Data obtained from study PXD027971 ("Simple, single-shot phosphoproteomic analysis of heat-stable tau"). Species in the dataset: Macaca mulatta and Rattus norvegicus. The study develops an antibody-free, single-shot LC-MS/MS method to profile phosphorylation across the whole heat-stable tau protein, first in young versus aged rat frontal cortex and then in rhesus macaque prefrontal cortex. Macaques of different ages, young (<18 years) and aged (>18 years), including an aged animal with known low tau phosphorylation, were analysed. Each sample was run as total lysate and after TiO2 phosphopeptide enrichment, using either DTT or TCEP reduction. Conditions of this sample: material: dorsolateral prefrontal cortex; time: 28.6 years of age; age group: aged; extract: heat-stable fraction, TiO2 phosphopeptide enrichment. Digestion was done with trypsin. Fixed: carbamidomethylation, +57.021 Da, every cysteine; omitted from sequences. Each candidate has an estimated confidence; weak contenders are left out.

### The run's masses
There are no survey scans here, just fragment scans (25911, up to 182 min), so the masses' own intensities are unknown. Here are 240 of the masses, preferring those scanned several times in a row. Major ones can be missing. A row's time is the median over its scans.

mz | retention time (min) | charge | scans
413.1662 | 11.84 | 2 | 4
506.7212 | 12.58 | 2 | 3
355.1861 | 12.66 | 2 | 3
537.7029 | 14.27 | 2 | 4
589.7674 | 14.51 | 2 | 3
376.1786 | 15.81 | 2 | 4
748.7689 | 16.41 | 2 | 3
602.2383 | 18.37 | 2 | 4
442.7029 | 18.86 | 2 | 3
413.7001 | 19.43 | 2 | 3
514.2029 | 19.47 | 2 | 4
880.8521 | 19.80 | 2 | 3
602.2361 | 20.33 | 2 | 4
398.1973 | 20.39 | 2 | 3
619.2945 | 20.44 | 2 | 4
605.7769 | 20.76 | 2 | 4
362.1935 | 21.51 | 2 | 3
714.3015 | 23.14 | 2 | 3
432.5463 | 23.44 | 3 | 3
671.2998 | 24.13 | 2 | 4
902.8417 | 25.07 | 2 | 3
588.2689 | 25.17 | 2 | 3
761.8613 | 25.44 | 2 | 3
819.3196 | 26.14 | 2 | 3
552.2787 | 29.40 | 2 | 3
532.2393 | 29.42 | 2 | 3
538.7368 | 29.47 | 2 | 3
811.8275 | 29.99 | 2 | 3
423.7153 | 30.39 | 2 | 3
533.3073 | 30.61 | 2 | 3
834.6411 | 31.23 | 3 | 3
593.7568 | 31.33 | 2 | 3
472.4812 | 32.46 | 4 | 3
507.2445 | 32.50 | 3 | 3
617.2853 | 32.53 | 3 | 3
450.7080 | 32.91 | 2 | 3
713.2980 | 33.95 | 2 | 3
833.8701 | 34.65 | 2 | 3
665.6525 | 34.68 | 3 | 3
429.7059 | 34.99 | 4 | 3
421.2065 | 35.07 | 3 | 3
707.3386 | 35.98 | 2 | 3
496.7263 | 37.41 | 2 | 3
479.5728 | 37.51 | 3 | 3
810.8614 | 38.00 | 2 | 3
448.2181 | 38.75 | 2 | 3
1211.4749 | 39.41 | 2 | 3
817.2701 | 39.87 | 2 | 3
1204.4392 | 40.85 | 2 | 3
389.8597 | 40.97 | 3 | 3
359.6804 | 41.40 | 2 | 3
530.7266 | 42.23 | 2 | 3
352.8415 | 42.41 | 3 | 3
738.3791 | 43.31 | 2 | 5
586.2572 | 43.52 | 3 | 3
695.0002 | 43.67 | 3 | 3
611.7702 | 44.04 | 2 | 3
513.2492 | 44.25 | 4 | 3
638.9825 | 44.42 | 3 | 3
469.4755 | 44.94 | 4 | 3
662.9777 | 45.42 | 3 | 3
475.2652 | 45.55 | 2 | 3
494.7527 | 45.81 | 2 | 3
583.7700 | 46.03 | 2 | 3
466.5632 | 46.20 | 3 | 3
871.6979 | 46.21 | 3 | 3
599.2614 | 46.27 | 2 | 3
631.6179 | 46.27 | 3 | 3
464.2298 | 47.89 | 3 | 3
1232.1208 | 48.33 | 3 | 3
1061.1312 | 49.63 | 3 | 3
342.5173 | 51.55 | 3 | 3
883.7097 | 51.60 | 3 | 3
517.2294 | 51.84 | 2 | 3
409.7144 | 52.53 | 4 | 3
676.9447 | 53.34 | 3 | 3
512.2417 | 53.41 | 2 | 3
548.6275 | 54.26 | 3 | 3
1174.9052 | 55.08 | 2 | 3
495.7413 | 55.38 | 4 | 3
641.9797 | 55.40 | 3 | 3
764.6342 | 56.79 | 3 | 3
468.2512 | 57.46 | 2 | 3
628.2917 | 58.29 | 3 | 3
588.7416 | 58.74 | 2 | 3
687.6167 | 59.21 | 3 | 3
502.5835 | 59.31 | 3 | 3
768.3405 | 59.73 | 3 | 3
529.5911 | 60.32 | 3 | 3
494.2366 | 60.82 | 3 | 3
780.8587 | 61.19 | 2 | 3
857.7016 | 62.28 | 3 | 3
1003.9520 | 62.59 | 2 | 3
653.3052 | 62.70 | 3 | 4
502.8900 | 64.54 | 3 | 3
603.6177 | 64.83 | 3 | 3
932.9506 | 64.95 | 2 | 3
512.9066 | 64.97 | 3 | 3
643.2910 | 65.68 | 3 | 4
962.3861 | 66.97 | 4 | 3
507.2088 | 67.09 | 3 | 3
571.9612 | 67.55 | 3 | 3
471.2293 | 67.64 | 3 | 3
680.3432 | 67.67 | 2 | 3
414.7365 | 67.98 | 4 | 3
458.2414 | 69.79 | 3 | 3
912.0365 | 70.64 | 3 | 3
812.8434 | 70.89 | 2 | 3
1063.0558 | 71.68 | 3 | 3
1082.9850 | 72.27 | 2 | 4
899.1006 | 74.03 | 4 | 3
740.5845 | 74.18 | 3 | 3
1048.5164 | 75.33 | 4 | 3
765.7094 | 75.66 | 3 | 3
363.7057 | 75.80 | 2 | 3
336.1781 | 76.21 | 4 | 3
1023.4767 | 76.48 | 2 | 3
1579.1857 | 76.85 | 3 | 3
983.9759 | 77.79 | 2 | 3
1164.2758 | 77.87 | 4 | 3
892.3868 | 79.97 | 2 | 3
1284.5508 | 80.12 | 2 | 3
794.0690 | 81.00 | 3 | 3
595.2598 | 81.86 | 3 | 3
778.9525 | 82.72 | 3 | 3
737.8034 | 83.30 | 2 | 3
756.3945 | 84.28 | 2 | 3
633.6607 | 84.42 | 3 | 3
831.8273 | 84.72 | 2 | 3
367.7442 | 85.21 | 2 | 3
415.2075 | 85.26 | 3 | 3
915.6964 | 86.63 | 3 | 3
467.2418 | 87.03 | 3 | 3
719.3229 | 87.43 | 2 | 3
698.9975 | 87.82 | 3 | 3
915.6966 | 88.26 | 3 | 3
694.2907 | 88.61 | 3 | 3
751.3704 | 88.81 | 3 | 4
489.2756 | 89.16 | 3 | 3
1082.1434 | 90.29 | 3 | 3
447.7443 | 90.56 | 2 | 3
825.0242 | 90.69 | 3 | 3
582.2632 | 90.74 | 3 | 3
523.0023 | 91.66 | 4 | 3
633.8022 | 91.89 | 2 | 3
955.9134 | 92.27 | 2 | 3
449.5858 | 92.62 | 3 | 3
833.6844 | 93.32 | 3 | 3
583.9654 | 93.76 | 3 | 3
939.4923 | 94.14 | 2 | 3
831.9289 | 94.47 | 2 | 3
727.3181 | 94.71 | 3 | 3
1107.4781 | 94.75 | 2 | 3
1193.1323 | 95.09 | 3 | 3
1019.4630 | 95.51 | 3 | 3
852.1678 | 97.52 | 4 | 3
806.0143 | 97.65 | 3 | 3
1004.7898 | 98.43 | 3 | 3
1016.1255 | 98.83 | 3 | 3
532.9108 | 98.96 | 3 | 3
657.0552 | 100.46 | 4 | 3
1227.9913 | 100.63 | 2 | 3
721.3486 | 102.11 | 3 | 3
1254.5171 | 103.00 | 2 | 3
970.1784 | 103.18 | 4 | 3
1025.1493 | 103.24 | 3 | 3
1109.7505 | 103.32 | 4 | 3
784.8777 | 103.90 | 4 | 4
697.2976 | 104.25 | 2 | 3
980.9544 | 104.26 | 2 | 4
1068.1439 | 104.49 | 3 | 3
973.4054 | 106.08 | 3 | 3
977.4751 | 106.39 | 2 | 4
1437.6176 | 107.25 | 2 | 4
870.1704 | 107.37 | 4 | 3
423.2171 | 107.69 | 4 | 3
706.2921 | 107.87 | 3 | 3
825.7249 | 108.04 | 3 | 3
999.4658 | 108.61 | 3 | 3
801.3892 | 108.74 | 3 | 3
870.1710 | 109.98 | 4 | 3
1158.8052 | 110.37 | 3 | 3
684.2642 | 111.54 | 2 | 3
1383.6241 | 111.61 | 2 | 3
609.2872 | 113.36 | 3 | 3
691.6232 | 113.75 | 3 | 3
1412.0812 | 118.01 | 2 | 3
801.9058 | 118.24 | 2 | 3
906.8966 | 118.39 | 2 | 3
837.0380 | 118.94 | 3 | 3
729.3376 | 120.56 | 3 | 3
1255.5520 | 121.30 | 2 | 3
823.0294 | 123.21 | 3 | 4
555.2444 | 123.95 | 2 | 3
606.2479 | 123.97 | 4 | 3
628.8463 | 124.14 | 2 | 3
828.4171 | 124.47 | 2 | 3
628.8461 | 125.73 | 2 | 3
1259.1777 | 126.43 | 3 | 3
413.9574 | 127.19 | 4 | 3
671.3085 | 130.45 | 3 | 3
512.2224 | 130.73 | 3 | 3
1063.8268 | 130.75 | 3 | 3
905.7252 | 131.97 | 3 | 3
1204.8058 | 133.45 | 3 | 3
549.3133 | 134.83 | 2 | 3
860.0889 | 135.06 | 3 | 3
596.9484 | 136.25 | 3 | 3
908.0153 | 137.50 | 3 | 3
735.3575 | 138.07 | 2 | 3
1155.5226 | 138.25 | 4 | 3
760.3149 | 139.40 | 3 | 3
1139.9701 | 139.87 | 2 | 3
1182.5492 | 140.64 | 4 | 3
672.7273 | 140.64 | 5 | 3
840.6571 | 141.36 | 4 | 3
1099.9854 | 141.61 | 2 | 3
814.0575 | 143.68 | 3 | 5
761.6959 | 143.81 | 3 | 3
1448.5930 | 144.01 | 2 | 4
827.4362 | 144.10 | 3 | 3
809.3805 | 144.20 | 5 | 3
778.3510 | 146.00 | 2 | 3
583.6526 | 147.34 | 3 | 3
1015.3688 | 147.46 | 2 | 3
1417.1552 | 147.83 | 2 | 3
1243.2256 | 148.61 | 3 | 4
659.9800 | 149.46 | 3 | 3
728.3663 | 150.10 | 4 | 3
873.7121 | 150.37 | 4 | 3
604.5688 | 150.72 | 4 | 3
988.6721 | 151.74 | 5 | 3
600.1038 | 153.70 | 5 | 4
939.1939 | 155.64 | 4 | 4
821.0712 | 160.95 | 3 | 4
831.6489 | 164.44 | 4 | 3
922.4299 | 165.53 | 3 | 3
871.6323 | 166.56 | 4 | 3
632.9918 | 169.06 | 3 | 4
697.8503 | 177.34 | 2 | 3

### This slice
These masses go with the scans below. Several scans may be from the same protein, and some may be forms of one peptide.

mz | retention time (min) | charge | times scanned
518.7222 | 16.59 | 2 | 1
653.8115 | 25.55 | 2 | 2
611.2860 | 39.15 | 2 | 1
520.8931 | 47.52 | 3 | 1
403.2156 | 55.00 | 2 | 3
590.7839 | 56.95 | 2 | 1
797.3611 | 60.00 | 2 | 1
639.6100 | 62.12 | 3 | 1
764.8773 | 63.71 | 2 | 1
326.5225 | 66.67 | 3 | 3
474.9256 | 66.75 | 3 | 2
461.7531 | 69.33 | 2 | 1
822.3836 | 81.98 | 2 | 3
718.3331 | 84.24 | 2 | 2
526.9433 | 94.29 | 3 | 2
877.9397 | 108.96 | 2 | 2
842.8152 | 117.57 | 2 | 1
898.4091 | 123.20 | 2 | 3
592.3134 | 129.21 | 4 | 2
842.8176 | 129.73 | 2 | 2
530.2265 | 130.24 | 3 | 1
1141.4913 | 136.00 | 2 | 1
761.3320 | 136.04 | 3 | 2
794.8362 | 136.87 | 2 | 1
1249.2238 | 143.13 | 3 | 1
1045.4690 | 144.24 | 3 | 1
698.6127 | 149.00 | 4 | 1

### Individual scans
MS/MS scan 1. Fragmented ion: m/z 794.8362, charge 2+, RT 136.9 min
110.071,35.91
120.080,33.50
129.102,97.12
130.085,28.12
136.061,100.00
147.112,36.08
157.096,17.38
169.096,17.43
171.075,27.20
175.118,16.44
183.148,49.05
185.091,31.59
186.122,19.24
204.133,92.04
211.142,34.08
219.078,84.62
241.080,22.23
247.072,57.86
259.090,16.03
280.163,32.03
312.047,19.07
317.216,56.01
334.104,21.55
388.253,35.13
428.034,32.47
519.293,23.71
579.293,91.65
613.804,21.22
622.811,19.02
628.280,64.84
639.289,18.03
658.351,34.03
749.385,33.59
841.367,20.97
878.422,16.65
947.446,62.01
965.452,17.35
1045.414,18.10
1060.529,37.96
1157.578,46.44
Ion assignments:
147.112,y1
204.133,y2
317.216,y3
388.253,y4
519.293,y5
749.385,y7
878.422,y8
1045.414,y9
628.280,y11++
247.072,b2
334.104,b3
129.102,y1-H2O
130.085,y1-NH3
186.122,y2-H2O
947.446,y9-H3PO4
1060.529,y10-H3PO4
1157.578,y11-H3PO4
579.293,y11-H3PO4++
622.811,y12-H3PO4++
219.078,a2
157.096,internal-SP-CO
183.148,internal-PL-CO
185.091,internal-SP
211.142,internal-PL
Assignment: DMSPLS[Phospho]ETEMALGK (0.99)

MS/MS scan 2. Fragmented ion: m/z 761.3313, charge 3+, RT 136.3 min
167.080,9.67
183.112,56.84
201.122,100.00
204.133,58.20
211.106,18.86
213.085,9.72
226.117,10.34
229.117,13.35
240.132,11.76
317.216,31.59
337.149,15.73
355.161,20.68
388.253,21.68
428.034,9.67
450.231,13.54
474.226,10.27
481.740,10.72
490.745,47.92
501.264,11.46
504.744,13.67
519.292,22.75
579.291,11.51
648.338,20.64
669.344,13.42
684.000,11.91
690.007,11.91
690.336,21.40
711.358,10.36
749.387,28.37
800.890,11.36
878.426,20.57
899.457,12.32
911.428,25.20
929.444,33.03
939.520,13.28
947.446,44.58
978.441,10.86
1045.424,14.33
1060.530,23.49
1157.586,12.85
Compared with scan 1, the neutral mass is about 693.31 Da heavier. The peaks in common include that scan's y2, y3, y4, y5, y7, y8 and y9.
Ion assignments:
204.133,y2
317.216,y3
388.253,y4
519.292,y5
648.338,y6
749.387,y7
878.426,y8
1045.424,y9
229.117,b2
947.446,y9-H3PO4
474.226,y9-H3PO4++
1060.530,y10-H3PO4
1157.586,y11-H3PO4
579.291,y11-H3PO4++
978.441,y18-H3PO4++
211.106,b2-H2O
355.161,b4-H2O
711.358,b7-H2O
929.444,b9-H3PO4
201.122,a2
Assignment: EVGSLKDMS[Phospho]PLS[Phospho]ETEMALGK (0.80) / EVGS[Phospho]LKDMSPLS[Phospho]ETEMALGK (0.15)
Same sequence; the site is what is uncertain.

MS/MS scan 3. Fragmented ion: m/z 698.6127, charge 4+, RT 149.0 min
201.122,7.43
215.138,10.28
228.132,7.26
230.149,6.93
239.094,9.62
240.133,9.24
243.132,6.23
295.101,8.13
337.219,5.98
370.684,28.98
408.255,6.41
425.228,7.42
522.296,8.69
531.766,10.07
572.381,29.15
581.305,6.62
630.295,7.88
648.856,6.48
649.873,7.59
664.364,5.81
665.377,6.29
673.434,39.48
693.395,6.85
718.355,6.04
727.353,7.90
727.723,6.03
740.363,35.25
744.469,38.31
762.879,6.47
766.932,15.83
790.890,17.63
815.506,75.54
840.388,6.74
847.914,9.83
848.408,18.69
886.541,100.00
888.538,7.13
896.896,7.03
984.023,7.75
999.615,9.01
Ion assignments:
572.381,y5
673.434,y6
337.219,y6++
744.469,y7
815.506,y8
408.255,y8++
886.541,y9
999.615,y10
649.873,y14++
693.395,y15++
766.932,y16++
230.149,b2
630.295,b12++
896.896,b18++
531.766,b11-H3PO4++
581.305,b12-H3PO4++
790.890,b17-H3PO4++
847.914,b18-H3PO4++
228.132,internal-NI
Assignment: TKEQAS[Phospho]HLGGAVFSGAGNIAAATGLVKR (0.80) / T[Phospho]KEQASHLGGAVFSGAGNIAAATGLVKR (0.05)
Same sequence; the site is what is uncertain.

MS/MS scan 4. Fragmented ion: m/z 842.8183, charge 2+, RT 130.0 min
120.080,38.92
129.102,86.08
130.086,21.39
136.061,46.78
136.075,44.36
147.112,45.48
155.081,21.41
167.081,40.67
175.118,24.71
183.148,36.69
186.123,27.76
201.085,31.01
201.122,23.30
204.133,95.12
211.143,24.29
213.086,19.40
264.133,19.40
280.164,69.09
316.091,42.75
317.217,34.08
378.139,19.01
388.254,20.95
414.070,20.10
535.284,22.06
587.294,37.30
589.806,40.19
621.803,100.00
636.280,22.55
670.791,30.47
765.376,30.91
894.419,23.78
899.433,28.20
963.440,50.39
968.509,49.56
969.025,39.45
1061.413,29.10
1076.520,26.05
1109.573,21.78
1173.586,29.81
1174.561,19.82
Compared with scan 1, the neutral mass is about 95.96 Da heavier. The peaks in common include scan 1's y1, y2, y3 and y4.
Ion assignments:
147.112,y1
204.133,y2
317.217,y3
388.254,y4
535.284,y5
765.376,y7
894.419,y8
1061.413,y9
636.280,y11++
414.070,b3
129.102,y1-H2O
130.086,y1-NH3
186.123,y2-H2O
963.440,y9-H3PO4
1076.520,y10-H3PO4
1173.586,y11-H3PO4
587.294,y11-H3PO4++
670.791,y12-H3PO4++
316.091,b3-H3PO4
183.148,internal-PL-CO
211.143,internal-PL
378.139,internal-S[Phospho]PL
Assignment: DMS[Phospho]PLS[Phospho]ETEM[Oxidation]ALGK (0.99)

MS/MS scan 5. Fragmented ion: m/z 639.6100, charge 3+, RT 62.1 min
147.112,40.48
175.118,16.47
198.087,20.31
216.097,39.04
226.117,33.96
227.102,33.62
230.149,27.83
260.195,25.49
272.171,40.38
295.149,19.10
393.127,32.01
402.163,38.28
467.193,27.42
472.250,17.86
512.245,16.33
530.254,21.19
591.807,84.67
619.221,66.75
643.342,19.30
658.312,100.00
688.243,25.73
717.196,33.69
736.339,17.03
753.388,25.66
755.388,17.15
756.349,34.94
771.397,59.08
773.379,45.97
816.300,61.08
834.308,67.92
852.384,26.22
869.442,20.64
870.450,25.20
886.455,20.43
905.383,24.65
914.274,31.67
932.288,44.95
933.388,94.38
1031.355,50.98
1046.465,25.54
Ion assignments:
773.379,y7
886.455,y8
717.196,b5
932.288,b7
1031.355,b8
226.117,y2-H2O
227.102,y2-NH3
756.349,y7-NH3
869.442,y8-NH3
591.807,y11-H2O++
393.127,b3-H3PO4
619.221,b5-H3PO4
834.308,b7-H3PO4
914.274,b7-H2O
933.388,b8-H3PO4
467.193,b8-H3PO4++
1046.465,b9-H3PO4
852.384,b15-H3PO4++
198.087,internal-SQ-H2O
216.097,internal-SQ
230.149,internal-TK
402.163,internal-GENT
472.250,internal-NTKQ
Assignment: S[Phospho]RS[Phospho]PESQVIGENTKQP (0.90)

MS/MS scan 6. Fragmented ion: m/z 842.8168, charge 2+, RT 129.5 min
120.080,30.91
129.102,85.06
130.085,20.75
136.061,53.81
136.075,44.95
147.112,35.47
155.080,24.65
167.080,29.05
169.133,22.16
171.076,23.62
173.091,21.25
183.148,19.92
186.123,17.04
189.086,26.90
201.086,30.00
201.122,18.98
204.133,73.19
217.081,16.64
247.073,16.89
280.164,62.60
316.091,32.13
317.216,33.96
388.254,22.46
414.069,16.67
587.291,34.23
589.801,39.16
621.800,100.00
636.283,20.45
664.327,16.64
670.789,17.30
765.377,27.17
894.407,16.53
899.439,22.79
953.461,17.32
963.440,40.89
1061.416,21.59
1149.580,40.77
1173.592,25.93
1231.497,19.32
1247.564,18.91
The same precursor as scan 4. Shared peaks include that scan's y1, y2, y3, y4, y7, y8, y9 and y11++.
Ion assignments:
147.112,y1
204.133,y2
317.216,y3
388.254,y4
664.327,y6
765.377,y7
894.407,y8
1061.416,y9
636.283,y11++
247.073,b2
414.069,b3
129.102,y1-H2O
130.085,y1-NH3
186.123,y2-H2O
963.440,y9-H3PO4
587.291,y11-H3PO4++
670.789,y12-H3PO4++
316.091,b3-H3PO4
Assignment: DMS[Phospho]PLS[Phospho]ETEM[Oxidation]ALGK (0.99)

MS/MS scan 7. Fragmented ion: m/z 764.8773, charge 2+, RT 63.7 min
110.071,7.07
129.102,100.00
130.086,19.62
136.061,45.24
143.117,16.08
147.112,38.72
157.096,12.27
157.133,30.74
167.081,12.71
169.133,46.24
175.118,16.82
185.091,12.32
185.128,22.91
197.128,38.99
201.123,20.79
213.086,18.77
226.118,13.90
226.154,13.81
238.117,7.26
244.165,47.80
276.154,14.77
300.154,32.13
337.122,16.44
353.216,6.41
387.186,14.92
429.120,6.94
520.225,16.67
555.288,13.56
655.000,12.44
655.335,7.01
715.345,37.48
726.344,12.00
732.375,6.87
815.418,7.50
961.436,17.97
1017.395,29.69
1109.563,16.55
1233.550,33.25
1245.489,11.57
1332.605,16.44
Ion assignments:
147.112,y1
276.154,y2
520.225,y4
732.375,y6
961.436,y8
1233.550,y11
1332.605,y12
715.345,y13++
197.128,b2
353.216,b4
129.102,y1-H2O
130.086,y1-NH3
387.186,y3-H2O
169.133,a2
Assignment: VPVGSQNDLVDEEK (0.99)

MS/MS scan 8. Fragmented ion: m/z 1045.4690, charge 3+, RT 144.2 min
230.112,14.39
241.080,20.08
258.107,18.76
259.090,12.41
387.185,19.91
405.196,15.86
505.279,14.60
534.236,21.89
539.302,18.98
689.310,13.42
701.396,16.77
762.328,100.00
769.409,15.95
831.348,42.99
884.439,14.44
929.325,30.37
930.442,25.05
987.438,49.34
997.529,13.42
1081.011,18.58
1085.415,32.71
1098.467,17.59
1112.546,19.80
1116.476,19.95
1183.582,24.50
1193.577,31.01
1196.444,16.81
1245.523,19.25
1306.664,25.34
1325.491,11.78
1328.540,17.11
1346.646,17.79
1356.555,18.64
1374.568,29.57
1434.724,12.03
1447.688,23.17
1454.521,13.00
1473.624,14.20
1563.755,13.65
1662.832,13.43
Ion assignments:
405.196,y3
534.236,y4
762.328,y6
929.325,y7
1085.415,y9
505.279,b4
701.396,b6
1193.577,b10
1306.664,b11
1434.724,b12
1563.755,b13
1662.832,b14
387.185,y3-H2O
831.348,y7-H3PO4
987.438,y9-H3PO4
1116.476,y10-H3PO4
1196.444,y10-H2O
1245.523,y11-H3PO4
1325.491,y11-H2O
1374.568,y12-H3PO4
1454.521,y12-H2O
1473.624,y13-H3PO4
230.112,internal-TQ
241.080,internal-EE-H2O
258.107,internal-QE
259.090,internal-EE
689.310,internal-PVTFDE
Assignment: FKTQPVTFDEIQEVEEEGVS[Phospho]PMEEEK (0.99)

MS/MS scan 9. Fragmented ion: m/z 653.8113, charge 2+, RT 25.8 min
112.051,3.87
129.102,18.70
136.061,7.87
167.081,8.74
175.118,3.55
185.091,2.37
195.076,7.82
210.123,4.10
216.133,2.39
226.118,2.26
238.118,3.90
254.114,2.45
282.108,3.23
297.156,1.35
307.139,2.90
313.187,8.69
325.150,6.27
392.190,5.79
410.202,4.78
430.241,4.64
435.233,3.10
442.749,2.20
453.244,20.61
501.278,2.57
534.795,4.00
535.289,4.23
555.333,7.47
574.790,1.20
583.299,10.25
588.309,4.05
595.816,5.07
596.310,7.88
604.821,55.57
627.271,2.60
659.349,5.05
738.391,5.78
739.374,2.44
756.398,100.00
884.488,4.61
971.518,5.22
Ion assignments:
175.118,y1
430.241,y4
501.278,y5
588.309,y6
659.349,y7
756.398,y8
884.488,y9
442.749,y9++
971.518,y10
534.795,y11++
738.391,y8-H2O
739.374,y8-NH3
238.118,b3-H3PO4
325.150,b4-H3PO4
453.244,b5-H3PO4
604.821,precursor-H3PO4++
167.081,internal-PS-H2O
185.091,internal-PS
216.133,internal-SK
313.187,internal-PSK
Assignment: AS[Phospho]PSKPASAPASR (0.99)

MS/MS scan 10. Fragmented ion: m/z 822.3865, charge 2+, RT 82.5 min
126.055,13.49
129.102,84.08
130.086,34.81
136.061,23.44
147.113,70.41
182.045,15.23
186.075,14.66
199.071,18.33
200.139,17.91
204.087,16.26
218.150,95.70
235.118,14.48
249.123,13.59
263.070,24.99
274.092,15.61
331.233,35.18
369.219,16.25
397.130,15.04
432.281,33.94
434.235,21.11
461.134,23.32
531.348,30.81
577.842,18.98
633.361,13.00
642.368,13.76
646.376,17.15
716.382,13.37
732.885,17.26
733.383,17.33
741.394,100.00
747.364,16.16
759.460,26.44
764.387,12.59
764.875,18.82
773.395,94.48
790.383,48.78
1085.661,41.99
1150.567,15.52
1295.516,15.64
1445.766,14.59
Ion assignments:
147.113,y1
218.150,y2
331.233,y3
432.281,y4
531.348,y5
646.376,y6
759.460,y7
1085.661,y10
764.875,y13++
263.070,b2
129.102,y1-H2O
130.086,y1-NH3
200.139,y2-H2O
577.842,y11-H3PO4++
642.368,y12-H3PO4++
199.071,b2-CH4SO
461.134,b4-H3PO4
1295.516,b11-H2O
773.395,precursor-H3PO4++
790.383,precursor-CH4SO++
Assignment: DM[Oxidation]ES[Phospho]PTKLDVTLAK (0.99)

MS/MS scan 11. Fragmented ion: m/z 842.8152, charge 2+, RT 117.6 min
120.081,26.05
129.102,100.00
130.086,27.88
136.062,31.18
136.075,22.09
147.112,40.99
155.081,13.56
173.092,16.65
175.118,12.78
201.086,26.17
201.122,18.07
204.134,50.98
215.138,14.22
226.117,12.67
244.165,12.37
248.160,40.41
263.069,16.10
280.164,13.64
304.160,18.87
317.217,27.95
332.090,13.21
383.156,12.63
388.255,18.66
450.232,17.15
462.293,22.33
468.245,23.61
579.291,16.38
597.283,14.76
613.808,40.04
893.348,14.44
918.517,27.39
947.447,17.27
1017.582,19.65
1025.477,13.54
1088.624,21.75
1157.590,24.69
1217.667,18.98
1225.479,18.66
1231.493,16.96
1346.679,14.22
The same precursor as scan 6, but 12 min earlier. A modification may sit on another residue here, which would move the fragments between the two sites. Shared peaks include that scan's y1, y2, y3 and y4.
Ion assignments:
147.112,y1
204.134,y2
317.217,y3
388.255,y4
263.069,b2
129.102,y1-H2O
130.086,y1-NH3
947.447,y9-H3PO4
1157.590,y11-H3PO4
579.291,y11-H3PO4++
332.090,b3-H3PO4
Assignment: DM[Oxidation]S[Phospho]PLS[Phospho]ETEMALGK (0.65) / DM[Oxidation]S[Phospho]PLSET[Phospho]EMALGK (0.35)
Same sequence; the site is what is uncertain.

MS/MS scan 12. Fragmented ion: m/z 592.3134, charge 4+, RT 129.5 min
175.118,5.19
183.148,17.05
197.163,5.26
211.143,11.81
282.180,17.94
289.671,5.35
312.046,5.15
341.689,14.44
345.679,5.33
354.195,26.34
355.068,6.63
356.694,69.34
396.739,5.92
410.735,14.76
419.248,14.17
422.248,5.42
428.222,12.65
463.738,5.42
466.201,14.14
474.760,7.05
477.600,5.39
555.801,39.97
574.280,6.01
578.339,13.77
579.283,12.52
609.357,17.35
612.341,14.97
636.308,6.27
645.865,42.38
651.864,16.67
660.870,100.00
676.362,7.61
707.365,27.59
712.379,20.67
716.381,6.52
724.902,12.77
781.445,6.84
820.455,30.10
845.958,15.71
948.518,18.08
Ion assignments:
175.118,y1
578.339,b6
289.671,b6++
707.365,b7
354.195,b7++
820.455,b8
410.735,b8++
948.518,b9
474.760,b9++
428.222,y4-H3PO4
712.379,y6-H3PO4
356.694,y6-H3PO4++
463.738,y8-H3PO4++
555.801,y10-H3PO4++
612.341,y11-H3PO4++
660.870,y12-H3PO4++
724.902,y13-H3PO4++
781.445,y14-H3PO4++
845.958,y15-H3PO4++
345.679,b7-NH3++
183.148,internal-PL-CO
211.143,internal-PL
282.180,internal-PLA
609.357,internal-PLAIVD
Assignment: KLAAGHELQPLAIVDQRPSS[Phospho]R (0.60) / KLAAGHELQPLAIVDQRPS[Phospho]SR (0.40)
Same sequence; the site is what is uncertain.

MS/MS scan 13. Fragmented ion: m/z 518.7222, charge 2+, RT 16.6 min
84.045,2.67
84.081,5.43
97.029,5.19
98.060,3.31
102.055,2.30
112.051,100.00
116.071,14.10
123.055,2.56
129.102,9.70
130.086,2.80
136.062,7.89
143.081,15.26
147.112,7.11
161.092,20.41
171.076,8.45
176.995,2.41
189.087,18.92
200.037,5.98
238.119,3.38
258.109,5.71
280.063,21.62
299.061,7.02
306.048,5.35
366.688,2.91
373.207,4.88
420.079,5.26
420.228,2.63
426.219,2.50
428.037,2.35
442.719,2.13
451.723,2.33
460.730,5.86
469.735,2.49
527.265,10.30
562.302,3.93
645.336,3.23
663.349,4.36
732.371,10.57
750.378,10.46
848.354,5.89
Ion assignments:
147.112,y1
848.354,y7
189.087,b2
129.102,y1-H2O
130.086,y1-NH3
562.302,y5-H3PO4
663.349,y6-H3PO4
750.378,y7-H3PO4
426.219,y8-H3PO4++
171.076,b2-H2O
258.109,b3-H2O
161.092,a2
469.735,precursor-H3PO4++
84.081,Imm-K-NH3
Assignment: STSTSS[Phospho]MKK (0.45) / STSTS[Phospho]SMKK (0.40) / STST[Phospho]SSMKK (0.10) / STS[Phospho]TSSMKK (0.05)
Same sequence; the site is what is uncertain.

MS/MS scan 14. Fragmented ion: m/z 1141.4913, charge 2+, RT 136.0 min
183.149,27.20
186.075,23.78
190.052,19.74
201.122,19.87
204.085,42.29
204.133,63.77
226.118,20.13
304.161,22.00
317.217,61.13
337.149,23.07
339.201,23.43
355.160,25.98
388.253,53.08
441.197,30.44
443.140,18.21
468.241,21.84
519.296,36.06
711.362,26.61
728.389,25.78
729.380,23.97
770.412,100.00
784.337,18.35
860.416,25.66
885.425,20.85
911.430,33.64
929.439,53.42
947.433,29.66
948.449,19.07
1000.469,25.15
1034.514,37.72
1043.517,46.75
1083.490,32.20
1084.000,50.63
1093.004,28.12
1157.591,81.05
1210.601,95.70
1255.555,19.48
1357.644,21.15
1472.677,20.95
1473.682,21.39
Against scan 1, this peptide measures about 693.31 Da heavier. Shared peaks include that scan's y2, y3, y4 and y5.
Ion assignments:
204.133,y2
317.217,y3
388.253,y4
519.296,y5
1255.555,y11
729.380,b7
860.416,b8
947.433,y9-H3PO4
1157.591,y11-H3PO4
355.160,b4-H2O
468.241,b5-H2O
711.362,b7-H2O
929.439,b9-H3PO4
201.122,a2
Assignment: EVGSLKDMS[Phospho]PLS[Phospho]ETEMALGK (0.60) / EVGSLKDMS[Phospho]PLSET[Phospho]EMALGK (0.25)
Same sequence; the site is what is uncertain.

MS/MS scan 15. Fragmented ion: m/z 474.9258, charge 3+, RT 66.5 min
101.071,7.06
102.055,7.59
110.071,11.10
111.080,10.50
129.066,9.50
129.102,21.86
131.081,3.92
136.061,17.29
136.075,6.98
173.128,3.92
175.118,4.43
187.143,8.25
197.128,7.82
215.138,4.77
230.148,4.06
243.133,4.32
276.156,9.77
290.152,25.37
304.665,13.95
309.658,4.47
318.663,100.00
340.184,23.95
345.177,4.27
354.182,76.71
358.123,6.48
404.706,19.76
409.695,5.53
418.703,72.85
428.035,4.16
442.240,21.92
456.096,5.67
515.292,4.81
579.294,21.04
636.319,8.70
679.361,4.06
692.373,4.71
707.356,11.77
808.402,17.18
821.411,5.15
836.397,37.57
Ion assignments:
175.118,y1
579.294,y5
290.152,y5++
692.373,y6
821.411,y7
515.292,y5-CH4SO
442.240,b9-H2O++
131.081,a2
102.055,Imm-E
Assignment: GTITTKELGTVM[Oxidation]R (0.55) / something unlisted (0.45)

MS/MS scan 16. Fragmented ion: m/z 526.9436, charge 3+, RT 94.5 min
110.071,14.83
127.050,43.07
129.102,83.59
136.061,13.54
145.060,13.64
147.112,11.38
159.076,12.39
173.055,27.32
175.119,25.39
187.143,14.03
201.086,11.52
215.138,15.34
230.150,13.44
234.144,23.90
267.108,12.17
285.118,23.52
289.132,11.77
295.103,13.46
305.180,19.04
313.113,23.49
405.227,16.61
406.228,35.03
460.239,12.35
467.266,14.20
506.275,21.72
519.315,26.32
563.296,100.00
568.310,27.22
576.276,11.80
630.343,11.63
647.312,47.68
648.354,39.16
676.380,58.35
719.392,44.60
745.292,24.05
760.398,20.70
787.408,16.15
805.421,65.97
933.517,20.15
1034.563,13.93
Ion assignments:
175.119,y1
405.227,y3
506.275,y4
563.296,y5
676.380,y6
805.421,y7
933.517,y8
467.266,y8++
1034.563,y9
568.310,y10++
173.055,b2
289.132,y2-NH3
787.408,y7-H2O
313.113,b4-H2O
145.060,a2
159.076,internal-GT
187.143,internal-TI-CO
215.138,internal-TI
230.150,internal-TK
460.239,internal-TTKE
Assignment: GDGTITTKELGTVMR (0.99)

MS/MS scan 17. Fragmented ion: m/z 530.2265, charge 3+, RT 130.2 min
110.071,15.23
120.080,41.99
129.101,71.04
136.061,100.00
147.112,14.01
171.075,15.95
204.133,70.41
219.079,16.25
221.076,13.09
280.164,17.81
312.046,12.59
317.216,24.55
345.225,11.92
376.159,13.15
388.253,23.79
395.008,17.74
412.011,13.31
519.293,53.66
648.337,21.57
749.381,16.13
The same neutral mass as scan 1, in a different charge state, but 7 min earlier. A modification may sit on another residue here, which would move the fragments between the two sites. Shared peaks include that scan's y1, y2, y3, y4, y5 and y7.
Ion assignments:
147.112,y1
204.133,y2
317.216,y3
388.253,y4
519.293,y5
648.337,y6
749.381,y7
129.101,y1-H2O
219.079,a2
Assignment: DMS[Phospho]PLSETEMALGK (0.85) / DMSPLS[Phospho]ETEMALGK (0.15)
Same sequence; the site is what is uncertain.

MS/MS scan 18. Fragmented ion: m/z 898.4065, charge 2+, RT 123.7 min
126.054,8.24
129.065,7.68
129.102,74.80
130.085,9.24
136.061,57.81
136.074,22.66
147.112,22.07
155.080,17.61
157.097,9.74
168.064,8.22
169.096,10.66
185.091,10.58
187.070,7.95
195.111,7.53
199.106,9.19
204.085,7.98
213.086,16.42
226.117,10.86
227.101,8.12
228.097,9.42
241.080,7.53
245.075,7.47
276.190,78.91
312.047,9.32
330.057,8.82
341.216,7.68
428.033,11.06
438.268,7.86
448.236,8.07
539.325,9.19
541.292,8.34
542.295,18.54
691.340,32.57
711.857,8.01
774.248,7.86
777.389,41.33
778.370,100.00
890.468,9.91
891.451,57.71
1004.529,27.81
Ion assignments: no assignments
Assignment: no peptide assigned

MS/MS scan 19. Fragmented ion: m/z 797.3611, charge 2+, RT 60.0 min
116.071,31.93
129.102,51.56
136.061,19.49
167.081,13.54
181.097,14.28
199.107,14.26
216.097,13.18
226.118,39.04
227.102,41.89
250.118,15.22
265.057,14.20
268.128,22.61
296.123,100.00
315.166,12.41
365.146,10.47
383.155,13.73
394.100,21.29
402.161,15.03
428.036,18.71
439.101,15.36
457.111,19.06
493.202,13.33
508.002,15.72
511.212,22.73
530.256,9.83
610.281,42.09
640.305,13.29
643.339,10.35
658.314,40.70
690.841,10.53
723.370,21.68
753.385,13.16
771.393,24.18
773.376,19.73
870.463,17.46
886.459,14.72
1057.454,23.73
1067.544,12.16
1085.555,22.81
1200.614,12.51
Relative to scan 5, this peptide measures about 323.10 Da lighter. Recurring here: that scan's y7 and y8. Moved by the same mass: that scan's b5 to 394.100 (b3 here).
Ion assignments:
116.071,y1
773.376,y7
886.459,y8
1200.614,y11
265.057,b2
394.100,b3
226.118,y2-H2O
227.102,y2-NH3
167.081,b2-H3PO4
296.123,b3-H3PO4
383.155,b4-H3PO4
511.212,b5-H3PO4
610.281,b6-H3PO4
723.370,b7-H3PO4
690.841,b13-H3PO4++
216.097,internal-SQ
315.166,internal-SQV
402.161,internal-GENT
Assignment: S[Phospho]PESQVIGENTKQP (0.99)

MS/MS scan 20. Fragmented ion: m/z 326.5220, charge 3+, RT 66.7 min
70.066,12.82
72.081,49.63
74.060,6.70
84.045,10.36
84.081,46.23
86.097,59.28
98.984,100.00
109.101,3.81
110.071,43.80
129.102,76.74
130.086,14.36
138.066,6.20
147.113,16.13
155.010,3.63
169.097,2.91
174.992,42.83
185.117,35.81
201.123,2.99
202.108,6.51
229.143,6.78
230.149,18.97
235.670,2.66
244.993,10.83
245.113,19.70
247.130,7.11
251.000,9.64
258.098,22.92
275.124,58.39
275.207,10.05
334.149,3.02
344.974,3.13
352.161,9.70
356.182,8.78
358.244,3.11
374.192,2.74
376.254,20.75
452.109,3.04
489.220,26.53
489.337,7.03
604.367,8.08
Ion assignments:
147.113,y1
74.060,y1++
275.207,y2
376.254,y3
489.337,y4
604.367,y5
275.124,b2
138.066,b2++
374.192,b3
489.220,b4
245.113,b4++
129.102,y1-H2O
130.086,y1-NH3
358.244,y3-H2O
356.182,b3-H2O
247.130,a2
230.149,internal-TK
352.161,internal-HVD
72.081,Imm-V
84.081,Imm-K-NH3
86.097,Imm-L/I
110.071,Imm-H
Assignment: HHVDITKK (0.99)

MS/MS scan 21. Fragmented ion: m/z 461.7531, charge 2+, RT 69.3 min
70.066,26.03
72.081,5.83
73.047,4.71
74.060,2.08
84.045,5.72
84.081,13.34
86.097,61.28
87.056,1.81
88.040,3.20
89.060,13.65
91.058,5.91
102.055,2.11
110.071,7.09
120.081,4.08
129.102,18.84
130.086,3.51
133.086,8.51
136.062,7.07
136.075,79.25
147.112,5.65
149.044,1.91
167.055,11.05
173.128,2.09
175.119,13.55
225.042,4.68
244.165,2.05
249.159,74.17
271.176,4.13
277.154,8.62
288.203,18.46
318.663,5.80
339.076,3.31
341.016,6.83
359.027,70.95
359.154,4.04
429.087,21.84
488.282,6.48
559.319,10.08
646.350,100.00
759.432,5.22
Ion assignments:
175.119,y1
288.203,y2
488.282,y4
559.319,y5
646.350,y6
759.432,y7
277.154,b2
271.176,y2-NH3
249.159,a2
359.154,internal-SAAE
84.045,Imm-E-H2O
86.097,Imm-L/I
102.055,Imm-E
136.075,Imm-Y
Assignment: YISAAELR (0.99)

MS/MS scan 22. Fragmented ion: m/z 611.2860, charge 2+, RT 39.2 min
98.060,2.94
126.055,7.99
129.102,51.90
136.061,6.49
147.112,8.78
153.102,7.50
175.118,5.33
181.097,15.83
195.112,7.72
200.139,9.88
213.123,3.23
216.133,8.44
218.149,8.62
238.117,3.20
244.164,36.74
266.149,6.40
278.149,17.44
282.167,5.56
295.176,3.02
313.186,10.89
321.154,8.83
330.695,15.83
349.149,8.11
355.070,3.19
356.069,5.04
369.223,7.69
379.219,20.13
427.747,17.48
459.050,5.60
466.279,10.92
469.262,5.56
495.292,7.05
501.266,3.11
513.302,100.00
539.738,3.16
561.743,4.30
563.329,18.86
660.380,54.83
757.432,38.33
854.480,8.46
Ion assignments:
175.118,y1
369.223,y3
466.279,y4
563.329,y5
282.167,y5++
660.380,y6
330.695,y6++
757.432,y7
379.219,y7++
854.480,y8
427.747,y8++
469.262,y9-H3PO4++
Assignment: EGT[Phospho]PPPPPPPR (0.99)

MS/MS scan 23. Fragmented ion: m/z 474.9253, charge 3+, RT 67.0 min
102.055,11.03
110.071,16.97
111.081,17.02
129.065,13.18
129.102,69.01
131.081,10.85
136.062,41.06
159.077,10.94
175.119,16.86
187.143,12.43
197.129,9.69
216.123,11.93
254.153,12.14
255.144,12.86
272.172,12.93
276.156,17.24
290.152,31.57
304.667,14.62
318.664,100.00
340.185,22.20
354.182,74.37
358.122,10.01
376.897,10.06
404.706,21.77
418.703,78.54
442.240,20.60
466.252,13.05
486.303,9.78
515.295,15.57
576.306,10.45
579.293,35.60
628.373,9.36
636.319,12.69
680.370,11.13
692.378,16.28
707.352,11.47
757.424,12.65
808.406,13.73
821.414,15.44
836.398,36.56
Ion assignments:
175.119,y1
579.293,y5
290.152,y5++
692.378,y6
821.414,y7
576.306,y10++
159.077,b2
515.295,y5-CH4SO
757.424,y7-CH4SO
466.252,y8-H2O++
254.153,b3-H2O
131.081,a2
102.055,Imm-E
Assignment: GTITTKELGTVM[Oxidation]R (0.99)

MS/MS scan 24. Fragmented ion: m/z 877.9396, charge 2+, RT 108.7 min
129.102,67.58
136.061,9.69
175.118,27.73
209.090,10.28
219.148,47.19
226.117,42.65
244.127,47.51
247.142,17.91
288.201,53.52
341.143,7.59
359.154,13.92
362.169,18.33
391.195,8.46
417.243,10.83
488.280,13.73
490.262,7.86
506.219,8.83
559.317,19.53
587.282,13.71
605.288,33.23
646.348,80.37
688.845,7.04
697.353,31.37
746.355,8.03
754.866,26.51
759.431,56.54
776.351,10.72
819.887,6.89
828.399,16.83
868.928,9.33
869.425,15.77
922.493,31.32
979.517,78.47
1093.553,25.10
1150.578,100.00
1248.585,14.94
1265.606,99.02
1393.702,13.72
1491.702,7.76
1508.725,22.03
Relative to scan 21, the neutral mass is about 832.37 Da heavier. The peaks in common include scan 21's y1, y2, y4, y5, y6 and y7.
Ion assignments:
175.118,y1
288.201,y2
417.243,y3
488.280,y4
559.317,y5
646.348,y6
759.431,y7
922.493,y8
979.517,y9
1093.553,y10
1150.578,y11
1265.606,y12
1393.702,y13
697.353,y13++
1508.725,y14
754.866,y14++
828.399,y15++
247.142,b2
362.169,b3
490.262,b4
605.288,b5
776.351,b7
1248.585,y12-NH3
688.845,y13-NH3++
1491.702,y14-NH3
746.355,y14-NH3++
819.887,y15-NH3++
587.282,b5-H2O
219.148,a2
868.928,precursor-H2O++
869.425,precursor-NH3++
244.127,internal-DK
359.154,internal-DKD
391.195,internal-FDK
506.219,internal-FDKD
Assignment: VFDKDGNGYISAAELR (0.99)

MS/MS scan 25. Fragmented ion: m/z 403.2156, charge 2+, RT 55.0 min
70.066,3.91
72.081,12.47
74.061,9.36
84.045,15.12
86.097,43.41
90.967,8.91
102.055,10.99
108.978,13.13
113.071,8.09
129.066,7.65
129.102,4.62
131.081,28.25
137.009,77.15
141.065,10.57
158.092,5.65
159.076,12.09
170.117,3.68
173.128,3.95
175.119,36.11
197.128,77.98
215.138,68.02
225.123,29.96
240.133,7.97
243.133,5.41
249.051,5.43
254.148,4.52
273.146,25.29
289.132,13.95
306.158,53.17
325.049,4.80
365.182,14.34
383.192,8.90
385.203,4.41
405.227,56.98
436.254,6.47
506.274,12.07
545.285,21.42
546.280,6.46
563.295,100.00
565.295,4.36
Compared with scan 16, this peptide measures about 773.39 Da lighter. Shared peaks include that scan's y1, y3, y4 and y5.
Ion assignments:
175.119,y1
306.158,y2
405.227,y3
506.274,y4
563.295,y5
243.133,b2
158.092,y1-NH3
289.132,y2-NH3
545.285,y5-H2O
273.146,y5-H2O++
225.123,b2-H2O
383.192,b4-H2O
102.055,a1
215.138,a2
131.081,internal-GT-CO
141.065,internal-GT-H2O
159.076,internal-GT
72.081,Imm-V
74.061,Imm-T
84.045,Imm-E-H2O
86.097,Imm-L/I
Assignment: ELGTVMR (0.98)

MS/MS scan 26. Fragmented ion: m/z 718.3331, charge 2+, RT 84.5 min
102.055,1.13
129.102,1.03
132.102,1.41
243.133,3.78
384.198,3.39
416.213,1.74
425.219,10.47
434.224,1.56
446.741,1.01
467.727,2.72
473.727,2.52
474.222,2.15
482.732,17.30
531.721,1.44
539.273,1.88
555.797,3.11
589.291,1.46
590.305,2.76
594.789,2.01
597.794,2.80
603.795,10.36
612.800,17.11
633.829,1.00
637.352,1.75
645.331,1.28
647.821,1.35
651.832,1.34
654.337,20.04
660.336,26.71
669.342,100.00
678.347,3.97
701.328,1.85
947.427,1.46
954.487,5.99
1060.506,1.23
Ion assignments:
132.102,y1
701.328,y6
954.487,y8
555.797,y9++
531.721,b9++
243.133,y2-H2O
590.305,y10-H3PO4++
633.829,y11-H3PO4++
384.198,b4-H3PO4
637.352,b6-H3PO4
425.219,b8-H3PO4++
482.732,b9-H3PO4++
539.273,b10-H3PO4++
603.795,b11-H3PO4++
669.342,precursor-H3PO4++
102.055,Imm-E
Assignment: ASS[Phospho]RPRPDDLEI (0.85) / AS[Phospho]SRPRPDDLEI (0.15)
Same sequence; the site is what is uncertain.

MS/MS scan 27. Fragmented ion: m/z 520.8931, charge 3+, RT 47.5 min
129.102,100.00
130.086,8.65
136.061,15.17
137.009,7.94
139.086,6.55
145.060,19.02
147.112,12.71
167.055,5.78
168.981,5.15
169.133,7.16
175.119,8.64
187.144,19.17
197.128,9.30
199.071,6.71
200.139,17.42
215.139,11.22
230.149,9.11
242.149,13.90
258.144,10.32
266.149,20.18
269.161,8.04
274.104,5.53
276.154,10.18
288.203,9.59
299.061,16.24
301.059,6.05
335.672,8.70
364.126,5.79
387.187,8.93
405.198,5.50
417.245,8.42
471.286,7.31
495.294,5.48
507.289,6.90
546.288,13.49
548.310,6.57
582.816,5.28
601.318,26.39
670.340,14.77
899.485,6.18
Ion assignments:
175.119,y1
288.203,y2
417.245,y3
546.288,y4
Assignment: KMKDTDS[Phospho]EEEIR (0.60) / KMKDT[Phospho]DSEEEIR (0.30)
Same sequence; the site is what is uncertain.

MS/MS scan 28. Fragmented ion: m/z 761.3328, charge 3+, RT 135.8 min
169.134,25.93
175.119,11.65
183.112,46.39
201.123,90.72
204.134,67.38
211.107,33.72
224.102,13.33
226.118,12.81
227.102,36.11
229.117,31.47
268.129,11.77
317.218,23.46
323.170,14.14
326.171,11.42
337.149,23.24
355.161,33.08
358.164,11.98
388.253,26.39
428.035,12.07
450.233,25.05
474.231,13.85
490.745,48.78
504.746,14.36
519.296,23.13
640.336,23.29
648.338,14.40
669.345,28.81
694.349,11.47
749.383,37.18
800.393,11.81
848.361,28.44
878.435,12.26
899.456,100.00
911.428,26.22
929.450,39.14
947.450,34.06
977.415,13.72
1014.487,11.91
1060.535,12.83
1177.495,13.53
Compared with scan 1, the neutral mass is about 693.32 Da heavier. Recurring here: scan 1's y2, y3, y4, y5, y7 and y8.
Ion assignments:
204.134,y2
317.218,y3
388.253,y4
519.296,y5
648.338,y6
749.383,y7
878.435,y8
229.117,b2
947.450,y9-H3PO4
474.231,y9-H3PO4++
1060.535,y10-H3PO4
211.107,b2-H2O
268.129,b3-H2O
355.161,b4-H2O
929.450,b9-H3PO4
201.123,a2
Assignment: EVGSLKDMS[Phospho]PLS[Phospho]ETEMALGK (0.85) / EVGS[Phospho]LKDMSPLS[Phospho]ETEMALGK (0.15)
Same sequence; the site is what is uncertain.

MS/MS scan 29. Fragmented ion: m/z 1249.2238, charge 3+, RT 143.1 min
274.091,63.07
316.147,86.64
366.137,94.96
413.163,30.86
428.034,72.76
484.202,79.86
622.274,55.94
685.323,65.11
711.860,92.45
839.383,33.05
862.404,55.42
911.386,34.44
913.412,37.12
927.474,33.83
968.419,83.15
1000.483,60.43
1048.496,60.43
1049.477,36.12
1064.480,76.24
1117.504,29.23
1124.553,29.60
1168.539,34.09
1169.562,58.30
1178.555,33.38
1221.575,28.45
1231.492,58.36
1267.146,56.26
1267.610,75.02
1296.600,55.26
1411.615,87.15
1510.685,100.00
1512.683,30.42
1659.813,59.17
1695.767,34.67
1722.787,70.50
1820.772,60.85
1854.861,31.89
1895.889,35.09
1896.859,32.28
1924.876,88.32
Ion assignments:
622.274,y6
1048.496,y10
1820.772,y16
839.383,b8
968.419,b9
1168.539,b11
1296.600,b12
1411.615,b13
1510.685,b14
1695.767,b16
1924.876,b19
316.147,y3-NH3
1117.504,y11-H3PO4
1722.787,y16-H3PO4
484.202,b5-H2O
Assignment: GISEDSHLESLQDVGQSAAPTFM[Oxidation]IS[Phospho]PETVTGMGEK picked at isotope +1 (0.90)

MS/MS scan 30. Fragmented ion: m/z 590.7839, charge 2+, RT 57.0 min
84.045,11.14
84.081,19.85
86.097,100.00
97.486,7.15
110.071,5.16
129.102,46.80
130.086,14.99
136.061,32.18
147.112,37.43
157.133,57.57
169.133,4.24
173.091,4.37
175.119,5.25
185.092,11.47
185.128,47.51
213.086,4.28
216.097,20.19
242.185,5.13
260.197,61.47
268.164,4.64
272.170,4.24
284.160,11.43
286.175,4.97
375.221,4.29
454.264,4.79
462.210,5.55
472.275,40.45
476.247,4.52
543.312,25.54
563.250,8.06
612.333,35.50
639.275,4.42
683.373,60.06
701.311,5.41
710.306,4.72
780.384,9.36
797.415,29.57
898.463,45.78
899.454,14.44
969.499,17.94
Ion assignments:
147.112,y1
260.197,y2
375.221,y3
472.275,y4
543.312,y5
710.306,y6
185.128,b2
286.175,b3
129.102,y1-H2O
130.086,y1-NH3
242.185,y2-H2O
454.264,y4-H2O
612.333,y6-H3PO4
683.373,y7-H3PO4
797.415,y8-H3PO4
898.463,y9-H3PO4
969.499,y10-H3PO4
268.164,b3-H2O
157.133,a2
173.091,internal-AT
185.092,internal-PD-CO
213.086,internal-PD
216.097,internal-TN
84.081,Imm-K-NH3
86.097,Imm-L/I
Assignment: LATNAS[Phospho]APDLK (0.99)

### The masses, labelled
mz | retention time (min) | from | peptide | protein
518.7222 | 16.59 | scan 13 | STSTSS[Phospho]MKK (site uncertain) | MAP4
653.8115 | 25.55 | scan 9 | AS[Phospho]PSKPASAPASR | MAP4
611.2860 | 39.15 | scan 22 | EGT[Phospho]PPPPPPPR | NCOR2
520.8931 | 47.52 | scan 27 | KMKDTDS[Phospho]EEEIR (site uncertain) | Calm1 (or a close relative)
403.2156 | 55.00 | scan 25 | ELGTVMR | Calm1 (or a close relative)
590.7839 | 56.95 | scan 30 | LATNAS[Phospho]APDLK | MAP4
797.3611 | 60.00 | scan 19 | S[Phospho]PESQVIGENTKQP | Zinc finger Ran-binding domain-containing protein 2 (A0A1D5Q8F9)
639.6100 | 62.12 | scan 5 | S[Phospho]RS[Phospho]PESQVIGENTKQP | Zinc finger Ran-binding domain-containing protein 2 (A0A1D5Q8F9)
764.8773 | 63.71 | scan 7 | VPVGSQNDLVDEEK | THEMIS
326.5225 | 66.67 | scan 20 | HHVDITKK | THEMIS
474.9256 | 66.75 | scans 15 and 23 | GTITTKELGTVM[Oxidation]R | Calm1
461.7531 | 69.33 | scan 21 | YISAAELR | Calm1
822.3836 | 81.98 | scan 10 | DM[Oxidation]ES[Phospho]PTKLDVTLAK | MAP4
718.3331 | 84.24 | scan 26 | ASS[Phospho]RPRPDDLEI (site uncertain) | GJA1
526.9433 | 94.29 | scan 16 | GDGTITTKELGTVMR | Calm1
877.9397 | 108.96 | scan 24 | VFDKDGNGYISAAELR | Calm1
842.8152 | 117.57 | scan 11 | DM[Oxidation]S[Phospho]PLS[Phospho]ETEMALGK (site uncertain) | MAP4
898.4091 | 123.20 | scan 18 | no label | -
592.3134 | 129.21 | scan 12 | KLAAGHELQPLAIVDQRPSS[Phospho]R (site uncertain) | GJA1
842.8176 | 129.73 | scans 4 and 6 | DMS[Phospho]PLS[Phospho]ETEM[Oxidation]ALGK | MAP4
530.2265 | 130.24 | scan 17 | DMS[Phospho]PLSETEMALGK (site uncertain) | MAP4
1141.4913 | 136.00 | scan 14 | EVGSLKDMS[Phospho]PLS[Phospho]ETEMALGK (site uncertain) | MAP4
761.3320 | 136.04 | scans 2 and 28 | EVGSLKDMS[Phospho]PLS[Phospho]ETEMALGK (site uncertain) | MAP4
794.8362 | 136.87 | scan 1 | DMSPLS[Phospho]ETEMALGK | MAP4
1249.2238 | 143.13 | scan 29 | GISEDSHLESLQDVGQSAAPTFM[Oxidation]IS[Phospho]PETVTGMGEK picked at isotope +1 | MAP4
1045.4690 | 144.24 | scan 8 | FKTQPVTFDEIQEVEEEGVS[Phospho]PMEEEK | Ag2
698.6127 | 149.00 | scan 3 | TKEQAS[Phospho]HLGGAVFSGAGNIAAATGLVKR (site uncertain) | Beta-synuclein (A0A8J8Y699)

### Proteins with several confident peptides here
- Scans 1, 2, 4, 6, 9, 10, 11, 13, 14, 17, 28, 29 and 30: 7 peptides of Microtubule-associated protein (MAP4, F7BEU8). These scans cover residues 286-299, 482-501, 583-617, 1914-1926, 1991-1999 and 2051-2061 of its 2279 residues.
- Scans 5 and 19: 2 peptides of Zinc finger Ran-binding domain-containing protein 2 (A0A1D5Q8F9). These scans cover residues 258-273 of its 273 residues.
- Scans 7 and 20: 2 peptides of Thymocyte selection associated (THEMIS, F7FZ66). These scans cover residues 627-634 and 646-659 of its 680 residues.
- Scans 12 and 26: 2 peptides of Gap junction protein (GJA1, F7C314). These scans cover residues 346-366 and 371-382 of its 382 residues.
- Scans 16, 21, 23, 24, 25 and 27: 6 peptides of Calmodulin-1 (Calm1, P0DP29, Rattus norvegicus). These scans cover residues 24-38, 76-87 and 92-107 of its 149 residues. 2 of the peptides could also come from a close relative. Scan 15 may belong here too.